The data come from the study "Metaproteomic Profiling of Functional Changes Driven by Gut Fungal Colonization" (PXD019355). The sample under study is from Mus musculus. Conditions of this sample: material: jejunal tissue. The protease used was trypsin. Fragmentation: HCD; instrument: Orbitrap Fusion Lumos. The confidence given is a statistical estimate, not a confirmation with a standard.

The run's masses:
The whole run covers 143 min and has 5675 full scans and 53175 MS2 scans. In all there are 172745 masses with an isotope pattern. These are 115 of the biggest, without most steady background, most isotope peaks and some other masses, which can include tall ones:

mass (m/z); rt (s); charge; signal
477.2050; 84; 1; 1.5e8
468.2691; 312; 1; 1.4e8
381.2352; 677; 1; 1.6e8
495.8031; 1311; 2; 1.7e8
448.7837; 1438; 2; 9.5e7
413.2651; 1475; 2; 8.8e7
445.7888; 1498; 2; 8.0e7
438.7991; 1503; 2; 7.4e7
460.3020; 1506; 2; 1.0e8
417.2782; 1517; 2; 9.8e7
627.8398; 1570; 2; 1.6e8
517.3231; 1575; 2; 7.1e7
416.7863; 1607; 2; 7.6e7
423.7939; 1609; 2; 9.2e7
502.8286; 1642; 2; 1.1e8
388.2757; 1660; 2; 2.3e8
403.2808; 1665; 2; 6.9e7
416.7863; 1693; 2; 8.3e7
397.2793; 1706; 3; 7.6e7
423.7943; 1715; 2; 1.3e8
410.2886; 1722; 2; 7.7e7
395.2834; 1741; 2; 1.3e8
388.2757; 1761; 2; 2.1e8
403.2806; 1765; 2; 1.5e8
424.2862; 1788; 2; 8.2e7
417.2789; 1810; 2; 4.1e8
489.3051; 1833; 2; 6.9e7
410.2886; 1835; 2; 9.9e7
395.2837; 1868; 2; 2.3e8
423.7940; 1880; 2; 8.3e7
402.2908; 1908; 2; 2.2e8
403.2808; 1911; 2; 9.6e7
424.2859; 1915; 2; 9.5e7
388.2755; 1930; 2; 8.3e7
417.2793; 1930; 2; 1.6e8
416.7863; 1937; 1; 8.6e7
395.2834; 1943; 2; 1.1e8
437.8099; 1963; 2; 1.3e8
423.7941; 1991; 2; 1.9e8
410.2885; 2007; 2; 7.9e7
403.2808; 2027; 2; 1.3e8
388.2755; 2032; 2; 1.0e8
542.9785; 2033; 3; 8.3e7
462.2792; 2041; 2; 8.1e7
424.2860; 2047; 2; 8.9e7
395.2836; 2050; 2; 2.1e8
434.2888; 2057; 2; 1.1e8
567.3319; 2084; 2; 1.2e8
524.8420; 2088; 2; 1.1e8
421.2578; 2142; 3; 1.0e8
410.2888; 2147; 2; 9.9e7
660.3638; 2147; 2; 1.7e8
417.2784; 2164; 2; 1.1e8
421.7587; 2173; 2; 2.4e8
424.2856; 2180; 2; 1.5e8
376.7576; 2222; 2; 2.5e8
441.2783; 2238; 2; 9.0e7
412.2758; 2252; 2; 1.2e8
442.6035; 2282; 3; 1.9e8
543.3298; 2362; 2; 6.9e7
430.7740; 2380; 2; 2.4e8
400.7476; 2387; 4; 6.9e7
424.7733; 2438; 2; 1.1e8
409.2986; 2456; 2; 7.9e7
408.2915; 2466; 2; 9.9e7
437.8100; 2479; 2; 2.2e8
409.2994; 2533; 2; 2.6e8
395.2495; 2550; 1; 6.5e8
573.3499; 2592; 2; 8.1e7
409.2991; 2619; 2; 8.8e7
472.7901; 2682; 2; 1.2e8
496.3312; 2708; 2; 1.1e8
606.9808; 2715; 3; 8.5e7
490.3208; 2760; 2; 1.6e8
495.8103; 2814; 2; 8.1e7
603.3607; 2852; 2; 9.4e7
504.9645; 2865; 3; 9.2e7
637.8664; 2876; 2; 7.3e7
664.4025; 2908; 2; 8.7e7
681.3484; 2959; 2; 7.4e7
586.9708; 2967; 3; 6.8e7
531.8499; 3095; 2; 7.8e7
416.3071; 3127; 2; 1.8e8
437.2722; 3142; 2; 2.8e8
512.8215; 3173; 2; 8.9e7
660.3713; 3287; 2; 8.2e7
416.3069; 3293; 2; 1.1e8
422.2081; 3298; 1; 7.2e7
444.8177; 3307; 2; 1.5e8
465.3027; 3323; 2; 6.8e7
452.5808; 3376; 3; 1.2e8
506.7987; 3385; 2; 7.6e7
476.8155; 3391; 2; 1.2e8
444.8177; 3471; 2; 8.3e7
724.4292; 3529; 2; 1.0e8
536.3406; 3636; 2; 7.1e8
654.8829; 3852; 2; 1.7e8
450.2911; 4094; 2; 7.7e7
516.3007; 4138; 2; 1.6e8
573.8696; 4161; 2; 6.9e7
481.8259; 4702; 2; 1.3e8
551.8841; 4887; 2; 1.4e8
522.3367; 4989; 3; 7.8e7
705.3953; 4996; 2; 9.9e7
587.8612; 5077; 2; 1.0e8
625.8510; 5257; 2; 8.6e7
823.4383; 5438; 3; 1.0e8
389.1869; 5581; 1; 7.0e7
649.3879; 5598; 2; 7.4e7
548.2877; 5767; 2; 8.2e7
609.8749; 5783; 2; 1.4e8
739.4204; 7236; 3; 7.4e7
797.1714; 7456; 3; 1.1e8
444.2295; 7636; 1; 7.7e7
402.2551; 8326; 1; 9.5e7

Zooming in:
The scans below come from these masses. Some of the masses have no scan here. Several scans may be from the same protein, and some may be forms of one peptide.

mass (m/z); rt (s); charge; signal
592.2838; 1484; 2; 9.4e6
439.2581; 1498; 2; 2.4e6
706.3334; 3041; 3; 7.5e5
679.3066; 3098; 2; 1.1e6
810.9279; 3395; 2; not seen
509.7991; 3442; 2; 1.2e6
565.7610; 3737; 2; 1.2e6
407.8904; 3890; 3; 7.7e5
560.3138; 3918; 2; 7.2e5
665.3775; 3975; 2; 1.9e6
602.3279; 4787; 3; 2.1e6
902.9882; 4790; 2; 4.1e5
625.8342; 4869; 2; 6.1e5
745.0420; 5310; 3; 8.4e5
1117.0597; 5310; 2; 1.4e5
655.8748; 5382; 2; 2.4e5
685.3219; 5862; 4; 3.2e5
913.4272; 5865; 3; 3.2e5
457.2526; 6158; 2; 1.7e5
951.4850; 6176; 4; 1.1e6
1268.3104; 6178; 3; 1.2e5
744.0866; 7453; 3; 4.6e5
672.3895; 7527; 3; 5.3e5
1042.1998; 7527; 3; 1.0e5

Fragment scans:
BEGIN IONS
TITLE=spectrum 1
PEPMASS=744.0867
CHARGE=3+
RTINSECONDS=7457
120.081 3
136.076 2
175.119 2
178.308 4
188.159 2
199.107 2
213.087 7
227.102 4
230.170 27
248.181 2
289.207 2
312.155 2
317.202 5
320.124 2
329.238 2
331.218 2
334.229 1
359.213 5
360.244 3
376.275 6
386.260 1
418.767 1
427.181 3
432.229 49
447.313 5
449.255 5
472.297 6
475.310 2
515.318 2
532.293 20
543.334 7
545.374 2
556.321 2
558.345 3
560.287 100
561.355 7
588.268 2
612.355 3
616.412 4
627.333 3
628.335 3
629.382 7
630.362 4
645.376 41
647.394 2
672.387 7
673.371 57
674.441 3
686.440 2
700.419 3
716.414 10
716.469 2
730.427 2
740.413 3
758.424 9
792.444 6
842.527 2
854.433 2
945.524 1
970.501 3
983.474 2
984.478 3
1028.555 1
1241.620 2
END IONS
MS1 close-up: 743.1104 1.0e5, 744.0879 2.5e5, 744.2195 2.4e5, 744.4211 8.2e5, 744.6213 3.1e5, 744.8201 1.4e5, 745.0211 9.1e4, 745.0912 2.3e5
Suggested sequence: (+229.16)-TNIAYPTLVVELMPNGLR
Reliability: 60%
Other candidates: none
Protein: Sodium/glucose cotransporter 1 (Slc5a1, Q8C3K6), if the peptide is right
Peak identities:
175.119	y1 +R
556.321	y5
1028.555	y9
331.218	b1 +(+229.16)-T
558.345	b3 +NI
629.382	b4 +A
792.444	b5 +Y
612.355	b4-NH3
136.076	immonium Y
230.170	whole tag

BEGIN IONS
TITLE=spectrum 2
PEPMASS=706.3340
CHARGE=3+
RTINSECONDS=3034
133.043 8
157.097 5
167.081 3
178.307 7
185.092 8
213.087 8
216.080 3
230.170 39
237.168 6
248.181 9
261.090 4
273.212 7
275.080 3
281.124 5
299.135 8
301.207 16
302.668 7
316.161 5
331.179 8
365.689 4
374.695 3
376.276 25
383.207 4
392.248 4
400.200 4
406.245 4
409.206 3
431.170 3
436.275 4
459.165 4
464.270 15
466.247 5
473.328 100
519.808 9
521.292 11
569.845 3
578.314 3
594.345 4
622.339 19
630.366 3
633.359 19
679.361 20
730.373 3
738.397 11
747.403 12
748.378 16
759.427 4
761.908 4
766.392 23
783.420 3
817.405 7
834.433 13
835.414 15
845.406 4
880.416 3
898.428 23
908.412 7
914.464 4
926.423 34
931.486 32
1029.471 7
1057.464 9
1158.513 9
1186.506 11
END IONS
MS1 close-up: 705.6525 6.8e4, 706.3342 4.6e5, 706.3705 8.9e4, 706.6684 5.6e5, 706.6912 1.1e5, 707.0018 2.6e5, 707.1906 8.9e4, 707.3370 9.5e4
Suggested sequence: (+229.16)-AYGTGSC(+57.02)MEPSNC(+57.02)PK(+229.16)
Reliability: 99%
Other candidates: none
Protein: Sodium/glucose cotransporter 1 (Slc5a1, Q8C3K6)
Peak identities:
376.276	y1 +K(+229.16)
473.328	y2 +P
237.168	y2++
633.359	y3 +C(+57.02)
747.403	y4 +N
834.433	y5 +S
931.486	y6 +P
466.247	y6++
301.207	b1 +(+229.16)-A
464.270	b2 +Y
521.292	b3 +G
622.339	b4 +T
679.361	b5 +G
766.392	b6 +S
926.423	b7 +C(+57.02)
1057.464	b8 +M
1186.506	b9 +E
730.373	y4-NH3
365.689	y4-NH3++
817.405	y5-NH3
409.206	y5-NH3++
914.464	y6-NH3
748.378	b6-H2O
908.412	b7-H2O
273.212	a1
436.275	a2
594.345	a4
738.397	a6
898.428	a7
1029.471	a8
1158.513	a9
157.097	int PS-CO
167.081	int PS-H2O
185.092	int PS
261.090	int ME
275.080	int NC(+57.02)
281.124	int PSN-H2O
299.135	int PSN
459.165	int PSNC(+57.02)
133.043	immonium C(cam)
230.170	whole tag

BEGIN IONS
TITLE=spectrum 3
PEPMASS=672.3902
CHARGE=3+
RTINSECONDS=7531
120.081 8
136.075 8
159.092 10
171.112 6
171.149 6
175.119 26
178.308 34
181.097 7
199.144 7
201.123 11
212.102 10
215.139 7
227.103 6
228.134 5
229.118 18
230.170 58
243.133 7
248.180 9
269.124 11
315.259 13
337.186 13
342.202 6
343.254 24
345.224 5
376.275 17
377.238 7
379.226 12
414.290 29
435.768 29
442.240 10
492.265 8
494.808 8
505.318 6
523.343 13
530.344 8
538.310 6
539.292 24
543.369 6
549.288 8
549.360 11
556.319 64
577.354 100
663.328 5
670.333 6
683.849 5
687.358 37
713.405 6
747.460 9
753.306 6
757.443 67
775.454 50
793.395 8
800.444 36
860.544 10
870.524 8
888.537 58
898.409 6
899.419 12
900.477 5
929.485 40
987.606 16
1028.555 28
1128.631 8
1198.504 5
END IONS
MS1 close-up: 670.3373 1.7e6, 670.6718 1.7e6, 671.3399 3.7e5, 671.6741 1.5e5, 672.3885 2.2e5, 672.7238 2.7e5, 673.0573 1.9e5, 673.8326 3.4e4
Suggested sequence: (+229.16)-IAYPTLVVELMPNGLR
Reliability: 99%
Other candidates: none
Protein: Sodium/glucose cotransporter 1 (Slc5a1, Q8C3K6)
Peak identities:
175.119	y1 +R
345.224	y3 +GL
556.319	y5 +PN
687.358	y6 +M
800.444	y7 +L
929.485	y8 +E
1028.555	y9 +V
343.254	b1 +(+229.16)-I
414.290	b2 +A
577.354	b3 +Y
775.454	b5 +PT
888.537	b6 +L
987.606	b7 +V
442.240	y4-NH3
539.292	y5-NH3
670.333	y6-NH3
757.443	b5-H2O
870.524	b6-H2O
315.259	a1
549.360	a3
747.460	a5
860.544	a6
171.112	int GL
171.149	int VV-CO
199.144	int VV
201.123	int VE-CO
212.102	int PN
215.139	int TL
229.118	int VE
243.133	int EL
269.124	int PNG
342.202	int VEL
136.075	immonium Y
230.170	whole tag

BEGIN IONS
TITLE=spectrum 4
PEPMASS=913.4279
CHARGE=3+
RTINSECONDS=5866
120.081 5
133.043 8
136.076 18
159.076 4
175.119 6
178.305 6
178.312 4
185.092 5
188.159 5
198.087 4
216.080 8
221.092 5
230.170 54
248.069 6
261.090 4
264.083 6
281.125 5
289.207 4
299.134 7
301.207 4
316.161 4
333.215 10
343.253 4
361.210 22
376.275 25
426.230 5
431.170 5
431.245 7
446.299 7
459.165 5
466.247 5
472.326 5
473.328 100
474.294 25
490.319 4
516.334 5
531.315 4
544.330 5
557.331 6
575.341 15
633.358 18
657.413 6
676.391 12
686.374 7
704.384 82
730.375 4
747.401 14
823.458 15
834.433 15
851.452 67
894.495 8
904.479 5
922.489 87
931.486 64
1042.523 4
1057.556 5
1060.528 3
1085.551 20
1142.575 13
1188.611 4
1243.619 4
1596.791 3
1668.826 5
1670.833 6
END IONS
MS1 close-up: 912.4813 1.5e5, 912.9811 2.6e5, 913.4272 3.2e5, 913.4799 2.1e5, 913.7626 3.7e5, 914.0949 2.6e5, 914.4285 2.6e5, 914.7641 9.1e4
Relative to scan 2, the neutral mass is about 621.28 Da heavier. The peaks in common include scan 2's y1, y2, y3, y4, y5, y6 and y6++. Moved by the same mass: that scan's b1 to 922.489 (b6 here), b2 to 1085.551 (b7 here), b3 to 1142.575 (b8 here), b4 to 1243.619 (b9 here).
Suggested sequence: (+229.16)-MITEFAYGTGSC(+57.02)MEPSNC(+57.02)PK(+229.16)
Reliability: 99%
Other candidates: none
Protein: Sodium/glucose cotransporter 1 (Slc5a1, Q8C3K6)
Peak identities:
376.275	y1 +K(+229.16)
473.328	y2 +P
633.358	y3 +C(+57.02)
747.401	y4 +N
834.433	y5 +S
931.486	y6 +P
466.247	y6++
1060.528	y7 +E
361.210	b1 +(+229.16)-M
474.294	b2 +I
575.341	b3 +T
704.384	b4 +E
851.452	b5 +F
922.489	b6 +A
1085.551	b7 +Y
1142.575	b8 +G
1243.619	b9 +T
730.375	y4-NH3
1042.523	y7-H2O
557.331	b3-H2O
686.374	b4-H2O
904.479	b6-H2O
333.215	a1
446.299	a2
676.391	a4
823.458	a5
894.495	a6
1057.556	a7
159.076	int GT
185.092	int PS
221.092	int YG
248.069	int SC(+57.02)
261.090	int ME
281.125	int PSN-H2O
299.134	int PSN
459.165	int PSNC(+57.02)
120.081	immonium F
133.043	immonium C(cam)
136.076	immonium Y
230.170	whole tag

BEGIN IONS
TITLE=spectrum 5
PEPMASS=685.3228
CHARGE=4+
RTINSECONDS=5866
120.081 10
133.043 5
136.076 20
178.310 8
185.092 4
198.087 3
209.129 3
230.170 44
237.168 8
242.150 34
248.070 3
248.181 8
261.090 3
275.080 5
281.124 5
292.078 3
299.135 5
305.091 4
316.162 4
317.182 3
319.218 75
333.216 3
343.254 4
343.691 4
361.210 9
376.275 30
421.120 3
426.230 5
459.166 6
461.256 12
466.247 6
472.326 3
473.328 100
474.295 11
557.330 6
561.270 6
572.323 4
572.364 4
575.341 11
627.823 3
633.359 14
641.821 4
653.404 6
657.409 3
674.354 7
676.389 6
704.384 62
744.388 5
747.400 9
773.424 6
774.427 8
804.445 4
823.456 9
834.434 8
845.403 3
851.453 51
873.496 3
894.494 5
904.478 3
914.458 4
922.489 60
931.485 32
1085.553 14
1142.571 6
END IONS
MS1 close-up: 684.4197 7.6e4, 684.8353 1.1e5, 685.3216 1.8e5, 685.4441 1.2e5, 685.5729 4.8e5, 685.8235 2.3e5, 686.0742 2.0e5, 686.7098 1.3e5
The same neutral mass as scan 4, at another charge and at about the same time. The peaks in common include scan 4's b8, y1, y2, y3, y4, y5, y6 and y6++.
Suggested sequence: (+229.16)-MITEFAYGTGSC(+57.02)MEPSNC(+57.02)PK(+229.16)
Reliability: 99%
Other candidates: none
Protein: Sodium/glucose cotransporter 1 (Slc5a1, Q8C3K6)
Peak identities:
376.275	y1 +K(+229.16)
473.328	y2 +P
237.168	y2++
633.359	y3 +C(+57.02)
317.182	y3++
747.400	y4 +N
834.434	y5 +S
931.485	y6 +P
466.247	y6++
361.210	b1 +(+229.16)-M
474.295	b2 +I
575.341	b3 +T
704.384	b4 +E
851.453	b5 +F
922.489	b6 +A
1085.553	b7 +Y
1142.571	b8 +G
914.458	y6-NH3
557.330	b3-H2O
904.478	b6-H2O
333.216	a1
676.389	a4
823.456	a5
894.494	a6
185.092	int PS
248.070	int SC(+57.02)
261.090	int ME
275.080	int NC(+57.02)
281.124	int PSN-H2O
292.078	int C(+57.02)M
299.135	int PSN
305.091	int GSC(+57.02)
421.120	int C(+57.02)ME
459.166	int PSNC(+57.02)
120.081	immonium F
133.043	immonium C(cam)
136.076	immonium Y
230.170	whole tag

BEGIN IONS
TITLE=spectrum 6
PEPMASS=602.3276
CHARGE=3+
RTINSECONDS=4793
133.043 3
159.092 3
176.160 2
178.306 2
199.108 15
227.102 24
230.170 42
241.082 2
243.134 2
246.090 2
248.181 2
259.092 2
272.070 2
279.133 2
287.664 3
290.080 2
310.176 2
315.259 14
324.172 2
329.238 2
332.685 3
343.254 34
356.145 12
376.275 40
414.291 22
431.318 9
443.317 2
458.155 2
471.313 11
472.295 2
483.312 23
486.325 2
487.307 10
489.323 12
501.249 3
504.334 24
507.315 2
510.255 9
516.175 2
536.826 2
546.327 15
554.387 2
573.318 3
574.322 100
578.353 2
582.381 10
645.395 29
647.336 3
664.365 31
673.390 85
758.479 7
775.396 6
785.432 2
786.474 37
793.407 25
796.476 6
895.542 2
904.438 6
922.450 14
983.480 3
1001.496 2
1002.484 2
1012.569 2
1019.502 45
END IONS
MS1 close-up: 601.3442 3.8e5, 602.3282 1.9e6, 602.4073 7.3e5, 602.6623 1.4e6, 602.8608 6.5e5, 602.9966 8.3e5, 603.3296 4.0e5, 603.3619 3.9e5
Suggested sequence: (+229.16)-IAC(+57.02)VLPEEC(+57.02)QK(+229.16)
Reliability: 99%
Other candidates: none
Protein: Sodium/glucose cotransporter 1 (Slc5a1, Q8C3K6)
Peak identities:
376.275	y1 +K(+229.16)
504.334	y2 +Q
664.365	y3 +C(+57.02)
332.685	y3++
793.407	y4 +E
922.450	y5 +E
1019.502	y6 +P
510.255	y6++
343.254	b1 +(+229.16)-I
414.291	b2 +A
574.322	b3 +C(+57.02)
673.390	b4 +V
786.474	b5 +L
1012.569	b7 +PE
486.325	y2-H2O
487.307	y2-NH3
647.336	y3-NH3
324.172	y3-NH3++
775.396	y4-H2O
904.438	y5-H2O
1001.496	y6-H2O
1002.484	y6-NH3
501.249	y6-H2O++
315.259	a1
546.327	a3
645.395	a4
758.479	a5
199.108	int PE-CO
227.102	int PE
241.082	int EE-H2O
259.092	int EE
272.070	int EC(+57.02)-H2O
290.080	int EC(+57.02)
356.145	int PEE
516.175	int PEEC(+57.02)
133.043	immonium C(cam)
230.170	whole tag

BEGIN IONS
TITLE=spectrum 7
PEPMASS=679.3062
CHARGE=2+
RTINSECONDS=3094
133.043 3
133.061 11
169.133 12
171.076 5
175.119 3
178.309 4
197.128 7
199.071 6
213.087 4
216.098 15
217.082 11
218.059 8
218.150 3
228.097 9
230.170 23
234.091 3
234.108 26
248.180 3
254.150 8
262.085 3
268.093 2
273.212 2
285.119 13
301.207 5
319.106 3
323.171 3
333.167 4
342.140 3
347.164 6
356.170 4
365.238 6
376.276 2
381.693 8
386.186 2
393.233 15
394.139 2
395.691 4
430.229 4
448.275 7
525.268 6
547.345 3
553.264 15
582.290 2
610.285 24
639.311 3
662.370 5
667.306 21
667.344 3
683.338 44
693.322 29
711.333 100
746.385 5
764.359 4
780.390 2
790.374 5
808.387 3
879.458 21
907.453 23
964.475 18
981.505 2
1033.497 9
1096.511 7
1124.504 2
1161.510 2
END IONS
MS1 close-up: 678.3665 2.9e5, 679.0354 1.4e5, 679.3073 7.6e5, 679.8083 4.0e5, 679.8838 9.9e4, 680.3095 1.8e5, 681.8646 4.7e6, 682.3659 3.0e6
Suggested sequence: (+229.16)-YC(+57.02)GTPVGC(+57.02)TN
Reliability: 99%
Other candidates: none
Protein: Sodium/glucose cotransporter 1 (Slc5a1, Q8C3K6)
Peak identities:
133.061	y1 +N
234.108	y2 +T
394.139	y3 +C(+57.02)
393.233	b1 +(+229.16)-Y
553.264	b2 +C(+57.02)
610.285	b3 +G
711.333	b4 +T
808.387	b5 +P
907.453	b6 +V
964.475	b7 +G
1124.504	b8 +C(+57.02)
216.098	y2-H2O
217.082	y2-NH3
693.322	b4-H2O
790.374	b5-H2O
365.238	a1
525.268	a2
582.290	a3
683.338	a4
780.390	a5
879.458	a6
1096.511	a8
169.133	int PV-CO
197.128	int PV
218.059	int C(+57.02)G
234.091	int C(+57.02)T-CO
254.150	int PVG
262.085	int C(+57.02)T
319.106	int C(+57.02)GT
133.043	immonium C(cam)
230.170	whole tag

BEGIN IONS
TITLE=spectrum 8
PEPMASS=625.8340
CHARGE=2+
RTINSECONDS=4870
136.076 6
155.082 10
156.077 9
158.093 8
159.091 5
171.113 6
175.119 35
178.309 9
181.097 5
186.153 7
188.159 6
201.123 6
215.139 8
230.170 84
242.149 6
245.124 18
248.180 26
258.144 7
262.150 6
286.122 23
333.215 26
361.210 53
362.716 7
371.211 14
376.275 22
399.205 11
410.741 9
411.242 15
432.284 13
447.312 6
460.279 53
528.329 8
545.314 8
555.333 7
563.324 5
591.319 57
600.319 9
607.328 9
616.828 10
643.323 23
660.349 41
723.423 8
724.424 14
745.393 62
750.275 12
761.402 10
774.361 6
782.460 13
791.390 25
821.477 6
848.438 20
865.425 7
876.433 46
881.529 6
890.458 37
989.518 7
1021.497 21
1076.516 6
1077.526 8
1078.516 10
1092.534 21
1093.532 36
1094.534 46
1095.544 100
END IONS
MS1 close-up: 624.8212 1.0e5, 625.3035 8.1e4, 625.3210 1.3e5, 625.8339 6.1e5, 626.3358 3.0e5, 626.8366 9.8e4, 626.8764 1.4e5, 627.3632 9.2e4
Suggested sequence: (+229.16)-MVMPGMISR
Reliability: 99%
Other candidates: none
Protein: Sodium/glucose cotransporter 1 (Slc5a1, Q8C3K6) (or a close relative)
Peak identities:
175.119	y1 +R
262.150	y2 +S
660.349	y6
791.390	y7 +M
890.458	y8 +V
361.210	b1 +(+229.16)-M
460.279	b2 +V
591.319	b3 +M
745.393	b5 +PG
876.433	b6 +M
989.518	b7 +I
158.093	y1-NH3
245.124	y2-NH3
643.323	y6-NH3
774.361	y7-NH3
333.215	a1
432.284	a2
563.324	a3
848.438	a6
616.828	prec-H2O++
155.082	int PG
201.123	int IS
286.122	int MPG
399.205	int PGMI
230.170	whole tag

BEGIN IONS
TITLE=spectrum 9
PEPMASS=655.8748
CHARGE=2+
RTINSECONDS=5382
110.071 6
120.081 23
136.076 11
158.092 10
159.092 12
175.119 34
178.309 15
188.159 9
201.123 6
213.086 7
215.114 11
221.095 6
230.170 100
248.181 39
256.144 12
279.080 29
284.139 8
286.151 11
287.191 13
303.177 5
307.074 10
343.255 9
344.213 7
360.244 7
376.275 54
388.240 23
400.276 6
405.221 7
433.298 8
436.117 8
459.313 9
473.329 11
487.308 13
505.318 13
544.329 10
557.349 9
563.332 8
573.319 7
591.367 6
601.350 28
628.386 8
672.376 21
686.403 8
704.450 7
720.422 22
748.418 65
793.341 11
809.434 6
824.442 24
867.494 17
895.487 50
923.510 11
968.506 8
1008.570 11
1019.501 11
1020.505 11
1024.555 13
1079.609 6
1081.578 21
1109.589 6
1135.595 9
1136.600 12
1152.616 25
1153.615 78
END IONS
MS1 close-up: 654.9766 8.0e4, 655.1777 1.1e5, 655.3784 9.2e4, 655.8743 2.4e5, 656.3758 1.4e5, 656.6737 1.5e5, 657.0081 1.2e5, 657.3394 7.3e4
Suggested sequence: (+229.16)-GTVGGFFLAGR
Reliability: 99%
Other candidates: none
Protein: Sodium/glucose cotransporter 1 (Slc5a1, Q8C3K6)
Peak identities:
175.119	y1 +R
303.177	y3 +AG
563.332	y5 +FL
824.442	y8 +GGF
923.510	y9 +V
1024.555	y10 +T
287.191	b1 +(+229.16)-G
388.240	b2 +T
487.308	b3 +V
544.329	b4 +G
601.350	b5 +G
748.418	b6 +F
895.487	b7 +F
1008.570	b8 +L
1079.609	b9 +A
158.092	y1-NH3
215.114	y2-NH3
286.151	y3-NH3
360.244	a2
459.313	a3
720.422	a6
867.494	a7
120.081	immonium F
230.170	whole tag

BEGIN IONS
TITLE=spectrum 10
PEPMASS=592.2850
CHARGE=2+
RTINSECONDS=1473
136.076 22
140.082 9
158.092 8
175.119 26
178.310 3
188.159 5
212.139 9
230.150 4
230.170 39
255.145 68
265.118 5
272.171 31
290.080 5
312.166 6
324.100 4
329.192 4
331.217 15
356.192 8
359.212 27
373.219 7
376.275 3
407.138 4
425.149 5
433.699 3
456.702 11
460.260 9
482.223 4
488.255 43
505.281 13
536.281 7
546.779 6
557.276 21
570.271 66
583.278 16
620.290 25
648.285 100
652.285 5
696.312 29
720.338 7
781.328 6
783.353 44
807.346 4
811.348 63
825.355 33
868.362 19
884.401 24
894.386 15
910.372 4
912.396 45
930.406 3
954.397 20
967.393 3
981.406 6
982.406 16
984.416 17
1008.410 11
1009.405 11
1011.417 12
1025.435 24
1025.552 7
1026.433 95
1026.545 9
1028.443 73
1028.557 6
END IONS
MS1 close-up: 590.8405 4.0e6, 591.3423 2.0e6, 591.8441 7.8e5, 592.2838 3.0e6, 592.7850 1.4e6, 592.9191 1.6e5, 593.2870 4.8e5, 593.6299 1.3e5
Suggested sequence: (+229.16)-EEC(+57.02)YTPR
Reliability: 99%
Other candidates: none
Protein: Sodium/glucose cotransporter 1 (Slc5a1, Q8C3K6)
Peak identities:
175.119	y1 +R
272.171	y2 +P
373.219	y3 +T
536.281	y4 +Y
696.312	y5 +C(+57.02)
825.355	y6 +E
359.212	b1 +(+229.16)-E
488.255	b2 +E
648.285	b3 +C(+57.02)
811.348	b4 +Y
912.396	b5 +T
158.092	y1-NH3
255.145	y2-NH3
356.192	y3-NH3
807.346	y6-H2O
894.386	b5-H2O
331.217	a1
460.260	a2
620.290	a3
783.353	a4
884.401	a5
583.278	prec-H2O++
265.118	int YT
290.080	int EC(+57.02)
324.100	int C(+57.02)Y
407.138	int C(+57.02)YT-H2O
425.149	int C(+57.02)YT
136.076	immonium Y
230.170	whole tag

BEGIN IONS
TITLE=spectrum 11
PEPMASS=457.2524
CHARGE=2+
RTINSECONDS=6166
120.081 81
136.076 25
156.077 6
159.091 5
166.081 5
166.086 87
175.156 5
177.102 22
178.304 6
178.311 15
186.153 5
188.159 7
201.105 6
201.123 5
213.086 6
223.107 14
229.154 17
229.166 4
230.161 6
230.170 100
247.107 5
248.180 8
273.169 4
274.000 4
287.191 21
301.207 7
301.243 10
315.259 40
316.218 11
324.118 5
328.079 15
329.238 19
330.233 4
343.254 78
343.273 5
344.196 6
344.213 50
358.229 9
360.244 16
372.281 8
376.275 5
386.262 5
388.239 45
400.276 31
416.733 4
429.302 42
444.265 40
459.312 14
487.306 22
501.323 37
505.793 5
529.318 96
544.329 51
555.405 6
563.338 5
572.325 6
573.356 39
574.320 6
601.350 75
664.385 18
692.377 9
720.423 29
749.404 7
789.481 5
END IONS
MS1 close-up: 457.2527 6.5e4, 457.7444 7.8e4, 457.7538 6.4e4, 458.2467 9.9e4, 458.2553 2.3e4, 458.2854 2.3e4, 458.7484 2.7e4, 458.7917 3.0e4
Relative to scan 9, the neutral mass is about 397.24 Da lighter. Shared peaks include that scan's b1, b2, b3, b4 and b5. Shifted by that mass: scan 9's y5 to 166.086 (y1 here).
Suggested sequence: (+229.16)-GTVGGFF
Reliability: 98%
Other candidates: none
Protein: Sodium/glucose cotransporter 1 (Slc5a1, Q8C3K6) (or a close relative)
Peak identities:
166.086	y1 +F
287.191	b1 +(+229.16)-G
388.239	b2 +T
487.306	b3 +V
544.329	b4 +G
601.350	b5 +G
360.244	a2
459.312	a3
573.356	a5
120.081	immonium F
230.170	whole tag

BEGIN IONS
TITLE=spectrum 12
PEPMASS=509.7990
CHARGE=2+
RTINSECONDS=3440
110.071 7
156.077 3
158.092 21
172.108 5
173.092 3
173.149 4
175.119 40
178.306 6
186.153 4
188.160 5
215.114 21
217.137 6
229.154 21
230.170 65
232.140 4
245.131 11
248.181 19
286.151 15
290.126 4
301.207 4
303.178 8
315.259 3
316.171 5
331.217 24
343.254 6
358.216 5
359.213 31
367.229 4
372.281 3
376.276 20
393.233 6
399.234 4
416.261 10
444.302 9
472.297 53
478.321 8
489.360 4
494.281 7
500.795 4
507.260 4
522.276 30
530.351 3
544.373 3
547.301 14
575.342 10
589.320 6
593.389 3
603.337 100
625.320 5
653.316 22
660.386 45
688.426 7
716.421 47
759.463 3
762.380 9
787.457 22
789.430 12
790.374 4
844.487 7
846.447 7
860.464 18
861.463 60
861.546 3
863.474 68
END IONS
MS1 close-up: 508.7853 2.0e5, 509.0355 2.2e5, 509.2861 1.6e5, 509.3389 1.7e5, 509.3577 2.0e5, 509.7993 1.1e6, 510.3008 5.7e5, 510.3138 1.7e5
Suggested sequence: (+229.16)-ELMIAGR
Reliability: 99%
Other candidates: none
Protein: Sodium/glucose cotransporter 1 (Slc5a1, Q8C3K6) (or a close relative)
Peak identities:
175.119	y1 +R
232.140	y2 +G
303.178	y3 +A
416.261	y4 +I
547.301	y5 +M
660.386	y6 +L
359.213	b1 +(+229.16)-E
472.297	b2 +L
603.337	b3 +M
716.421	b4 +I
787.457	b5 +A
844.487	b6 +G
158.092	y1-NH3
215.114	y2-NH3
286.151	y3-NH3
399.234	y4-NH3
331.217	a1
444.302	a2
575.342	a3
688.426	a4
759.463	a5
500.795	prec-H2O++
217.137	int LM-CO
245.131	int LM
316.171	int MIA
358.216	int LMI
230.170	whole tag

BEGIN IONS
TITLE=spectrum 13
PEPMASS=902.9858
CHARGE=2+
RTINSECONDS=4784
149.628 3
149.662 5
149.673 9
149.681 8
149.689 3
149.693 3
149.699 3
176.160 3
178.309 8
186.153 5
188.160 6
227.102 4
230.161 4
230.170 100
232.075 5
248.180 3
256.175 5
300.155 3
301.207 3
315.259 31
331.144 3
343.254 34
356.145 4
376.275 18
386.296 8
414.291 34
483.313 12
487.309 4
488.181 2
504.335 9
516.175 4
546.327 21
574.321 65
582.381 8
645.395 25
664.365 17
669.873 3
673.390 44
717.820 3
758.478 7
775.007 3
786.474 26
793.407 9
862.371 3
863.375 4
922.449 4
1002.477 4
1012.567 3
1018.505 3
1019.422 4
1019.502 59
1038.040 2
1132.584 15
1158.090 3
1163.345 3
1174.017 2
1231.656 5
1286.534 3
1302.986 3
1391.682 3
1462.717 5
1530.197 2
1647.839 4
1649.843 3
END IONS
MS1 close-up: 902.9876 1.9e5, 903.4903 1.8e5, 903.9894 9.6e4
The same neutral mass as scan 6, at another charge and at about the same time. The peaks in common include that scan's b5, b7, y1, y2, y3, y4, y5 and y6.
Suggested sequence: (+229.16)-IAC(+57.02)VLPEEC(+57.02)QK(+229.16)
Reliability: 99%
Other candidates: none
Protein: Sodium/glucose cotransporter 1 (Slc5a1, Q8C3K6)
Peak identities:
376.275	y1 +K(+229.16)
504.335	y2 +Q
664.365	y3 +C(+57.02)
793.407	y4 +E
922.449	y5 +E
1019.502	y6 +P
1132.584	y7 +L
1231.656	y8 +V
1391.682	y9 +C(+57.02)
1462.717	y10 +A
343.254	b1 +(+229.16)-I
414.291	b2 +A
574.321	b3 +C(+57.02)
673.390	b4 +V
786.474	b5 +L
1012.567	b7 +PE
487.309	y2-NH3
1002.477	y6-NH3
315.259	a1
386.296	a2
546.327	a3
645.395	a4
758.478	a5
227.102	int PE
232.075	int AC(+57.02)
331.144	int AC(+57.02)V
356.145	int PEE
516.175	int PEEC(+57.02)
230.170	whole tag

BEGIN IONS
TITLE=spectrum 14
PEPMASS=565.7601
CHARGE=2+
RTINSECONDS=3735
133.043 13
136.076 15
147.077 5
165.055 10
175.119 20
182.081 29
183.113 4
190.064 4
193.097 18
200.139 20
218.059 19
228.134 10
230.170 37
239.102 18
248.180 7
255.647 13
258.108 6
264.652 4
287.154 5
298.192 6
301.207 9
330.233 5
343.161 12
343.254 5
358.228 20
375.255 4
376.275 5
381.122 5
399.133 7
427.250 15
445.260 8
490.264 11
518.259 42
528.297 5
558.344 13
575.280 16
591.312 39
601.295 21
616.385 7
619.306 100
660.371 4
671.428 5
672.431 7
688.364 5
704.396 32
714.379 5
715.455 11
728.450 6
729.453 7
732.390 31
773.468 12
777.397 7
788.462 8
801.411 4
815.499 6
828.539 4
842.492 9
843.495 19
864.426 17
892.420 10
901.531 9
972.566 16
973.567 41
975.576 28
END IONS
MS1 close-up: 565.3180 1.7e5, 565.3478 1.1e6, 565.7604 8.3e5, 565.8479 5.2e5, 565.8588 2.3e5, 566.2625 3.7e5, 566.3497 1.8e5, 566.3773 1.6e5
Suggested sequence: (+229.16)-AGC(+57.02)TLC(+57.02)GY
Reliability: 99%
Other candidates: none
Protein: a variant or close relative of Sodium/glucose cotransporter 1 (Slc5a1, Q8C3K6)
Peak identities:
182.081	y1 +Y
239.102	y2 +G
399.133	y3 +C(+57.02)
301.207	b1 +(+229.16)-A
358.228	b2 +G
518.259	b3 +C(+57.02)
619.306	b4 +T
732.390	b5 +L
892.420	b6 +C(+57.02)
381.122	y3-H2O
601.295	b4-H2O
714.379	b5-H2O
330.233	a2
490.264	a3
591.312	a4
704.396	a5
864.426	a6
133.043	immonium C(cam)
136.076	immonium Y
230.170	whole tag

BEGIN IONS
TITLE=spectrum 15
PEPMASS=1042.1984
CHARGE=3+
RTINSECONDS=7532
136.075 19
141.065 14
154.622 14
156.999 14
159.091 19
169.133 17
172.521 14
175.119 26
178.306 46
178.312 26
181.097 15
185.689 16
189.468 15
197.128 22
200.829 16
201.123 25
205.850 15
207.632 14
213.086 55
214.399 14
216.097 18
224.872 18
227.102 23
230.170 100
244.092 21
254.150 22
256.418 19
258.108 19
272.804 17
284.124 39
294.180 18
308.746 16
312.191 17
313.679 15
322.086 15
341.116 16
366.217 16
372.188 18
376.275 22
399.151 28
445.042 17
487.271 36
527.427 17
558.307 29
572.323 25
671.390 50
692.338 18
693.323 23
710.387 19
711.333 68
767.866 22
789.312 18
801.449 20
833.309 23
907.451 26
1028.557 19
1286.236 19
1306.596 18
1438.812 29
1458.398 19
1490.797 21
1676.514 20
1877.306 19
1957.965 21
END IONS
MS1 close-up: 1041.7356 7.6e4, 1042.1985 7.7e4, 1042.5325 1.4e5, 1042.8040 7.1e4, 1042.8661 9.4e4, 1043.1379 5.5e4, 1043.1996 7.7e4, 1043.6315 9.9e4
Suggested sequence: (+229.16)-YC(+57.02)GTPVGC(+57.02)TNIAYPTLVVELMPNGLR
Reliability: 80%
Other candidates: none
Protein: Sodium/glucose cotransporter 1 (Slc5a1, Q8C3K6), if the peptide is right
Peak identities:
175.119	y1 +R
1028.557	y9
671.390	y12++ +TLV
1438.812	y13 +P
801.449	y14++ +Y
711.333	b4
907.451	b6 +PV
693.323	b4-H2O
136.075	immonium Y
230.170	whole tag

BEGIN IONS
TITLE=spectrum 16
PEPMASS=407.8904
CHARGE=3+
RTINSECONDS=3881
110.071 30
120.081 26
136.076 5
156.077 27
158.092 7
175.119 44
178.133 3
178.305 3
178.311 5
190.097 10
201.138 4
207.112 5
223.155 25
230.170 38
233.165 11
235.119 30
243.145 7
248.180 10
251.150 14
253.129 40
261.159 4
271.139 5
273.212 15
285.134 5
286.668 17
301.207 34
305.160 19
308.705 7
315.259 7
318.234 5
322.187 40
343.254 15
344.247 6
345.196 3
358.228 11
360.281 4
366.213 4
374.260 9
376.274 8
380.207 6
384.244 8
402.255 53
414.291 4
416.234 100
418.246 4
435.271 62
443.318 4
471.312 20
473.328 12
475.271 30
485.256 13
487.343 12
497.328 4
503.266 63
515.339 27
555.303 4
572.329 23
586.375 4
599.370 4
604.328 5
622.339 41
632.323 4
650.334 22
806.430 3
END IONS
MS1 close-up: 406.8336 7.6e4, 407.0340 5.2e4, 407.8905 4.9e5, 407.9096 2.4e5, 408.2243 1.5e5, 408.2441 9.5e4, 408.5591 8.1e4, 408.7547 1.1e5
Suggested sequence: (+229.16)-ADSFHIFR
Reliability: 99%
Other candidates: none
Protein: Sodium/glucose cotransporter 1 (Slc5a1, Q8C3K6)
Peak identities:
175.119	y1 +R
322.187	y2 +F
435.271	y3 +I
572.329	y4 +H
286.668	y4++
806.430	y6 +SF
301.207	b1 +(+229.16)-A
416.234	b2 +D
503.266	b3 +S
650.334	b4 +F
158.092	y1-NH3
305.160	y2-NH3
418.246	y3-NH3
555.303	y4-NH3
485.256	b3-H2O
632.323	b4-H2O
273.212	a1
475.271	a3
622.339	a4
223.155	int HI-CO
233.165	int IF-CO
251.150	int HI
261.159	int IF
285.134	int FH
110.071	immonium H
120.081	immonium F
230.170	whole tag

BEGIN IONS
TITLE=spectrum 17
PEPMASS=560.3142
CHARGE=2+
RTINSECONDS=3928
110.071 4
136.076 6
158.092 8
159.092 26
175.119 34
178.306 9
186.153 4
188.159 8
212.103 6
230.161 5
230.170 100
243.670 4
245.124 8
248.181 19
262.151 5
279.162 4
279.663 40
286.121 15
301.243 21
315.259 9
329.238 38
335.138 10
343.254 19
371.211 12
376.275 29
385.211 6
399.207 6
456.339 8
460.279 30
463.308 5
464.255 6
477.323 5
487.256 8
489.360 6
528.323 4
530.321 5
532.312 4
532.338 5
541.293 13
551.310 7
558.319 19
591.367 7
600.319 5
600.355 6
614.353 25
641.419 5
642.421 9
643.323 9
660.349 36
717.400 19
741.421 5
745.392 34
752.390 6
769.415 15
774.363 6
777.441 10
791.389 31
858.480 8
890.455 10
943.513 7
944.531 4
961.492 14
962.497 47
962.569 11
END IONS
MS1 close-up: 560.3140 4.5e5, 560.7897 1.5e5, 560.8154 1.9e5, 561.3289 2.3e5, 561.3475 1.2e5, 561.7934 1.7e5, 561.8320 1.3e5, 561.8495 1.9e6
Relative to scan 8, the neutral mass is about 131.04 Da lighter. Recurring here: scan 8's y1, y2, y6 and y7. Moved by the same mass: that scan's b2 to 329.238 (b1 here), b3 to 460.279 (b2 here), b5 to 614.353 (b4 here), b6 to 745.392 (b5 here), b7 to 858.480 (b6 here).
Suggested sequence: (+229.16)-VMPGMISR
Reliability: 99%
Other candidates: none
Protein: Sodium/glucose cotransporter 1 (Slc5a1, Q8C3K6) (or a close relative)
Peak identities:
175.119	y1 +R
262.151	y2 +S
660.349	y6
791.389	y7 +M
329.238	b1 +(+229.16)-V
460.279	b2 +M
614.353	b4 +PG
745.392	b5 +M
858.480	b6 +I
158.092	y1-NH3
245.124	y2-NH3
643.323	y6-NH3
774.363	y7-NH3
301.243	a1
717.400	a5
551.310	prec-H2O++
286.121	int MPG
399.207	int PGMI
230.170	whole tag

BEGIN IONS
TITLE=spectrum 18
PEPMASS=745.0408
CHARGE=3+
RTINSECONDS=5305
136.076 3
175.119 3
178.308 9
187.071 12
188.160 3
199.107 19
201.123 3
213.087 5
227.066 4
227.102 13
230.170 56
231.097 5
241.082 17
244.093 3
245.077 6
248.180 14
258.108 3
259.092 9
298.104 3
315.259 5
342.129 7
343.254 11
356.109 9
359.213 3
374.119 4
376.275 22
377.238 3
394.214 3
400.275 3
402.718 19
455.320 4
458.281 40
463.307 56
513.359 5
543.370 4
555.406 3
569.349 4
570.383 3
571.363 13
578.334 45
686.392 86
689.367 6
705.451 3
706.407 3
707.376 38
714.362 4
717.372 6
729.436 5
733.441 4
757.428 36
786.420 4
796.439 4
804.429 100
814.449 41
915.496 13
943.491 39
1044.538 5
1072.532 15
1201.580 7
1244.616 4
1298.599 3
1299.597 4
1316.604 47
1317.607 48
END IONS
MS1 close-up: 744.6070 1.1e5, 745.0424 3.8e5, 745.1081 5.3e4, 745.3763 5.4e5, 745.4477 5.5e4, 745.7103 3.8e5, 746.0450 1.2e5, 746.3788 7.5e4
Suggested sequence: (+229.16)-IDLDAGEEEDIPEDSK(+229.16)
Reliability: 99%
Other candidates: none
Protein: Sodium/glucose cotransporter 1 (Slc5a1, Q8C3K6)
Peak identities:
376.275	y1 +K(+229.16)
463.307	y2 +S
578.334	y3 +D
707.376	y4 +E
804.429	y5 +P
402.718	y5++
343.254	b1 +(+229.16)-I
458.281	b2 +D
571.363	b3 +L
686.392	b4 +D
757.428	b5 +A
814.449	b6 +G
943.491	b7 +E
1072.532	b8 +E
1201.580	b9 +E
1316.604	b10 +D
689.367	y4-H2O
786.420	y5-H2O
796.439	b6-H2O
1298.599	b10-H2O
315.259	a1
543.370	a3
729.436	a5
915.496	a7
1044.538	a8
187.071	int DA
199.107	int PE-CO
227.066	int ED-H2O
227.102	int PE
231.097	int EE-CO
241.082	int EE-H2O
244.093	int DAG
245.077	int ED
258.108	int AGE
259.092	int EE
342.129	int PED
356.109	int EED-H2O
374.119	int EED
230.170	whole tag
1299.597	b10-H2O isotope
1317.607	b10 isotope

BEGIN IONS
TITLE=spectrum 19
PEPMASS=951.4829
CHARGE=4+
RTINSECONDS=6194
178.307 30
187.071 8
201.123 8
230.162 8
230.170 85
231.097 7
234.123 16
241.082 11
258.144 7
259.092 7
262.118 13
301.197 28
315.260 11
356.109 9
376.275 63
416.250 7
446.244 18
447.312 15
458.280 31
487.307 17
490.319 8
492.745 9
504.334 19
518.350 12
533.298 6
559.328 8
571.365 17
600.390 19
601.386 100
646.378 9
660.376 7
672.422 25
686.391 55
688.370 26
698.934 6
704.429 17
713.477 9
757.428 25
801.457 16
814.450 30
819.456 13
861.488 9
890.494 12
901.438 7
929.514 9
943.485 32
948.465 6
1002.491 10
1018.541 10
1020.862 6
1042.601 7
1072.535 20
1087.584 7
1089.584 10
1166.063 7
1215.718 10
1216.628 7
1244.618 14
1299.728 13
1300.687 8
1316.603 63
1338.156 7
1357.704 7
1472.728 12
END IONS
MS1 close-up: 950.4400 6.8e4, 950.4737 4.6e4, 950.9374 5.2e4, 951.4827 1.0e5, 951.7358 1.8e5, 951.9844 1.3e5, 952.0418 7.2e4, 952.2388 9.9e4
Compared with scan 18, the neutral mass is about 1569.80 Da heavier. The peaks in common include that scan's b3, b4, b5, b6, b7, b8, b10 and y1.
Suggested sequence: (+229.16)-IDLDAGEEEDIPEDSK(+229.16)DTIEIDTEAPQK(+229.16)
Reliability: 90%
Other candidates: none
Protein: Sodium/glucose cotransporter 1 (Slc5a1, Q8C3K6)
Peak identities:
376.275	y1 +K(+229.16)
504.334	y2 +Q
601.386	y3 +P
301.197	y3++
672.422	y4 +A
458.280	b2 +(+229.16)-ID
571.365	b3 +L
686.391	b4 +D
757.428	b5 +A
814.450	b6 +G
943.485	b7 +E
1072.535	b8 +E
1316.603	b10 +ED
487.307	y2-NH3
315.260	a1
187.071	int DA
231.097	int TE
241.082	int EE-H2O
259.092	int EE
230.170	whole tag

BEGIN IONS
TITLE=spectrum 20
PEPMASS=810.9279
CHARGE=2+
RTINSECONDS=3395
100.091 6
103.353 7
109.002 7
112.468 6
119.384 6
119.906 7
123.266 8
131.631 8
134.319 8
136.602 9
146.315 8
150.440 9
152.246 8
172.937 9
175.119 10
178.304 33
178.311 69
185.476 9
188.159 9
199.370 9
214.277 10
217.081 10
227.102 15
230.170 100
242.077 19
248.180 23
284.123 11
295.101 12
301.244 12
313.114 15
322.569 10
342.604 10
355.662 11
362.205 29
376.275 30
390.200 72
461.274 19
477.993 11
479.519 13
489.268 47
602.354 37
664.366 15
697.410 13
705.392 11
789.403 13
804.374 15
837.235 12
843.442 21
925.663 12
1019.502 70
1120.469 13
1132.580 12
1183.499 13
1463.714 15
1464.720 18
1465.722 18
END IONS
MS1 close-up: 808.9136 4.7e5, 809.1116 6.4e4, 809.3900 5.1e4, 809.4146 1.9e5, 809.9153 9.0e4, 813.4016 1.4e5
Relative to scan 13, the neutral mass is about 184.12 Da lighter. The peaks in common include that scan's y1, y3, y6 and y7. Moved by the same mass: that scan's b3 to 390.200 (b1 here), b4 to 489.268 (b2 here), b5 to 602.354 (b3 here).
Suggested sequence: (+229.16)-C(+57.02)VLPEEC(+57.02)QK(+229.16)
Reliability: 98%
Other candidates: none
Protein: Sodium/glucose cotransporter 1 (Slc5a1, Q8C3K6)
Peak identities:
376.275	y1 +K(+229.16)
664.366	y3 +C(+57.02)Q
1019.502	y6 +PEE
1132.580	y7 +L
390.200	b1 +(+229.16)-C(+57.02)
489.268	b2 +V
602.354	b3 +L
362.205	a1
461.274	a2
230.170	whole tag

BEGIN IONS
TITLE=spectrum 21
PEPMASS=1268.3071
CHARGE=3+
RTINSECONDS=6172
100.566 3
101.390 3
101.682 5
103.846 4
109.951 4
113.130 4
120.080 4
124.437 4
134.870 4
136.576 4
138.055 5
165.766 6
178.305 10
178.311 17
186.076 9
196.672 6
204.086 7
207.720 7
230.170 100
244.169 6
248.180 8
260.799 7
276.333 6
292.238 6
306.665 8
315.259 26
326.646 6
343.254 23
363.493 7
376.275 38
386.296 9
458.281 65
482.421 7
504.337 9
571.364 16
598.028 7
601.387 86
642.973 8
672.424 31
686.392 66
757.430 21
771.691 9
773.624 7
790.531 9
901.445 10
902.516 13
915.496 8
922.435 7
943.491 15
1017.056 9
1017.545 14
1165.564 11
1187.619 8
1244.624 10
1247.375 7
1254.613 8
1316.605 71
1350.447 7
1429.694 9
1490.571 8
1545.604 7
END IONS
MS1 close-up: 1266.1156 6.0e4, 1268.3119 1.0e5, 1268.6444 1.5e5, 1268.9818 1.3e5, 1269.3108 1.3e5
Same neutral mass as scan 19, at another charge and at about the same time. Shared peaks include scan 19's b4, b5, b7, b10, y1, y2, y3 and y4.
Suggested sequence: (+229.16)-IDLDAGEEEDIPEDSK(+229.16)DTIEIDTEAPQK(+229.16)
Reliability: 99%
Other candidates: none
Protein: Sodium/glucose cotransporter 1 (Slc5a1, Q8C3K6)
Peak identities:
376.275	y1 +K(+229.16)
504.337	y2 +Q
601.387	y3 +P
672.424	y4 +A
902.516	y6 +TE
1017.545	y7 +D
1017.056	y14++
1187.619	y17++ +PED
343.254	b1 +(+229.16)-I
458.281	b2 +D
571.364	b3 +L
686.392	b4 +D
757.430	b5 +A
943.491	b7 +GE
1316.605	b10 +EED
1429.694	b11 +I
1165.564	b17++
315.259	a1
915.496	a7
901.445	int PEDSK(+229.16)D
230.170	whole tag

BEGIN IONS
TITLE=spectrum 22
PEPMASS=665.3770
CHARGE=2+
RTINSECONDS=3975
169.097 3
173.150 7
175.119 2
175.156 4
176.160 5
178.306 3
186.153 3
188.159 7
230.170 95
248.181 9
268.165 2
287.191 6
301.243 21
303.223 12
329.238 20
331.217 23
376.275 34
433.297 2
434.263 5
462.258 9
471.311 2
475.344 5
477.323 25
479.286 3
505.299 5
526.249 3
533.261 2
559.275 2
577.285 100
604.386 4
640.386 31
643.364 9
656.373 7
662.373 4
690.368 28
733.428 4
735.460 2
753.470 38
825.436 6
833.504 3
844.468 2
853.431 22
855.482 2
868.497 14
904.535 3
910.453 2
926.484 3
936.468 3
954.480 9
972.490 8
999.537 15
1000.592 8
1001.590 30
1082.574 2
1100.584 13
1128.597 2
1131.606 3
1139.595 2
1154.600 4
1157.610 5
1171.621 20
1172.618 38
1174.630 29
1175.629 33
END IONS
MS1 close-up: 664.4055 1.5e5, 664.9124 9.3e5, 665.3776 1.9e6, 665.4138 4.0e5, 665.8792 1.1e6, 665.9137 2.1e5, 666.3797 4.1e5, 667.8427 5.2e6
Suggested sequence: (+229.16)-TMDIYTK(+229.16)
Reliability: 99%
Other candidates: none
Protein: Sodium/glucose cotransporter 1 (Slc5a1, Q8C3K6)
Peak identities:
376.275	y1 +K(+229.16)
477.323	y2 +T
640.386	y3 +Y
753.470	y4 +I
868.497	y5 +D
999.537	y6 +M
331.217	b1 +(+229.16)-T
462.258	b2 +M
577.285	b3 +D
690.368	b4 +I
853.431	b5 +Y
954.480	b6 +T
735.460	y4-H2O
559.275	b3-H2O
936.468	b6-H2O
303.223	a1
434.263	a2
662.373	a4
825.436	a5
926.484	a6
656.373	prec-H2O++
230.170	whole tag

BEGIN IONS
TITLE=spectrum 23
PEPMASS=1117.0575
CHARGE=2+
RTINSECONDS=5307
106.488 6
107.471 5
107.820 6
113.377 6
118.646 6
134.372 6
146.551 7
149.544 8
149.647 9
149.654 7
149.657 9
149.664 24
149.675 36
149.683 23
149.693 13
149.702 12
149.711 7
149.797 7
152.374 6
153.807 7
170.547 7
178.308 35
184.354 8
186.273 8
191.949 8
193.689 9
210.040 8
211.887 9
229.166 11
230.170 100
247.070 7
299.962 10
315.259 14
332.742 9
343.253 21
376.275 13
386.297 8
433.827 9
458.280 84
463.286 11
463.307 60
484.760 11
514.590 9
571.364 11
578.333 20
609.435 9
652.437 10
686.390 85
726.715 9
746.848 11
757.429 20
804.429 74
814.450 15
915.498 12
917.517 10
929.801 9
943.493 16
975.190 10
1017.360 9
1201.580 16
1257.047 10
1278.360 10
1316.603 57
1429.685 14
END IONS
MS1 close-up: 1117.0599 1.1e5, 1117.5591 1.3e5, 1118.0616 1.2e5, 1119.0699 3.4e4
Same neutral mass as scan 18, at another charge and at about the same time. The peaks in common include that scan's b6, b7, b9, b10, y1, y2, y3 and y5.
Suggested sequence: (+229.16)-IDLDAGEEEDIPEDSK(+229.16)
Reliability: 99%
Other candidates: none
Protein: Sodium/glucose cotransporter 1 (Slc5a1, Q8C3K6)
Peak identities:
376.275	y1 +K(+229.16)
463.307	y2 +S
578.333	y3 +D
804.429	y5 +PE
917.517	y6 +I
343.253	b1 +(+229.16)-I
458.280	b2 +D
571.364	b3 +L
686.390	b4 +D
757.429	b5 +A
814.450	b6 +G
943.493	b7 +E
1201.580	b9 +EE
1316.603	b10 +D
1429.685	b11 +I
315.259	a1
915.498	a7
230.170	whole tag

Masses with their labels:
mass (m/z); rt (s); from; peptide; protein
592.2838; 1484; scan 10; (+229.16)-EEC(+57.02)YTPR; Slc5a1
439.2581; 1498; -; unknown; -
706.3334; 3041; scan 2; (+229.16)-AYGTGSC(+57.02)MEPSNC(+57.02)PK(+229.16); Slc5a1
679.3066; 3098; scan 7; (+229.16)-YC(+57.02)GTPVGC(+57.02)TN; Slc5a1
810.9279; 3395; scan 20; (+229.16)-C(+57.02)VLPEEC(+57.02)QK(+229.16); Slc5a1
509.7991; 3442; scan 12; (+229.16)-ELMIAGR; Slc5a1 (or a close relative)
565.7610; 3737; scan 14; (+229.16)-AGC(+57.02)TLC(+57.02)GY; a variant or close relative of Slc5a1
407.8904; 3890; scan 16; (+229.16)-ADSFHIFR; Slc5a1
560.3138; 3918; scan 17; (+229.16)-VMPGMISR; Slc5a1 (or a close relative)
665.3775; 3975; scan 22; (+229.16)-TMDIYTK(+229.16); Slc5a1
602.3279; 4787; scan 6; (+229.16)-IAC(+57.02)VLPEEC(+57.02)QK(+229.16); Slc5a1
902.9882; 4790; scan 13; (+229.16)-IAC(+57.02)VLPEEC(+57.02)QK(+229.16); Slc5a1
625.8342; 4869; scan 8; (+229.16)-MVMPGMISR; Slc5a1 (or a close relative)
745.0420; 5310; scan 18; (+229.16)-IDLDAGEEEDIPEDSK(+229.16); Slc5a1
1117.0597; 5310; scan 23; (+229.16)-IDLDAGEEEDIPEDSK(+229.16); Slc5a1
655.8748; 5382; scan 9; (+229.16)-GTVGGFFLAGR; Slc5a1
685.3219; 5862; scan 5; (+229.16)-MITEFAYGTGSC(+57.02)MEPSNC(+57.02)PK(+229.16); Slc5a1
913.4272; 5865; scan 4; (+229.16)-MITEFAYGTGSC(+57.02)MEPSNC(+57.02)PK(+229.16); Slc5a1
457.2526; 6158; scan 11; (+229.16)-GTVGGFF; Slc5a1 (or a close relative)
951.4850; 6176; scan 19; (+229.16)-IDLDAGEEEDIPEDSK(+229.16)DTIEIDTEAPQK(+229.16); Slc5a1
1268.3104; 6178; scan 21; (+229.16)-IDLDAGEEEDIPEDSK(+229.16)DTIEIDTEAPQK(+229.16); Slc5a1
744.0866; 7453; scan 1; (+229.16)-TNIAYPTLVVELMPNGLR (uncertain); Slc5a1, if the peptide is right
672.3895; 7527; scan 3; (+229.16)-IAYPTLVVELMPNGLR; Slc5a1
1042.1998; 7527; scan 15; (+229.16)-YC(+57.02)GTPVGC(+57.02)TNIAYPTLVVELMPNGLR (uncertain); Slc5a1, if the peptide is right

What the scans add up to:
- Scans 2, 3, 4, 5, 6, 7, 8, 9, 10, 11, 12, 13, 14, 16, 17, 18, 19, 20, 21, 22 and 23: 17 peptides of Sodium/glucose cotransporter 1 (Slc5a1, Q8C3K6) or of its close relatives. Scans 1 and 15 may belong here too.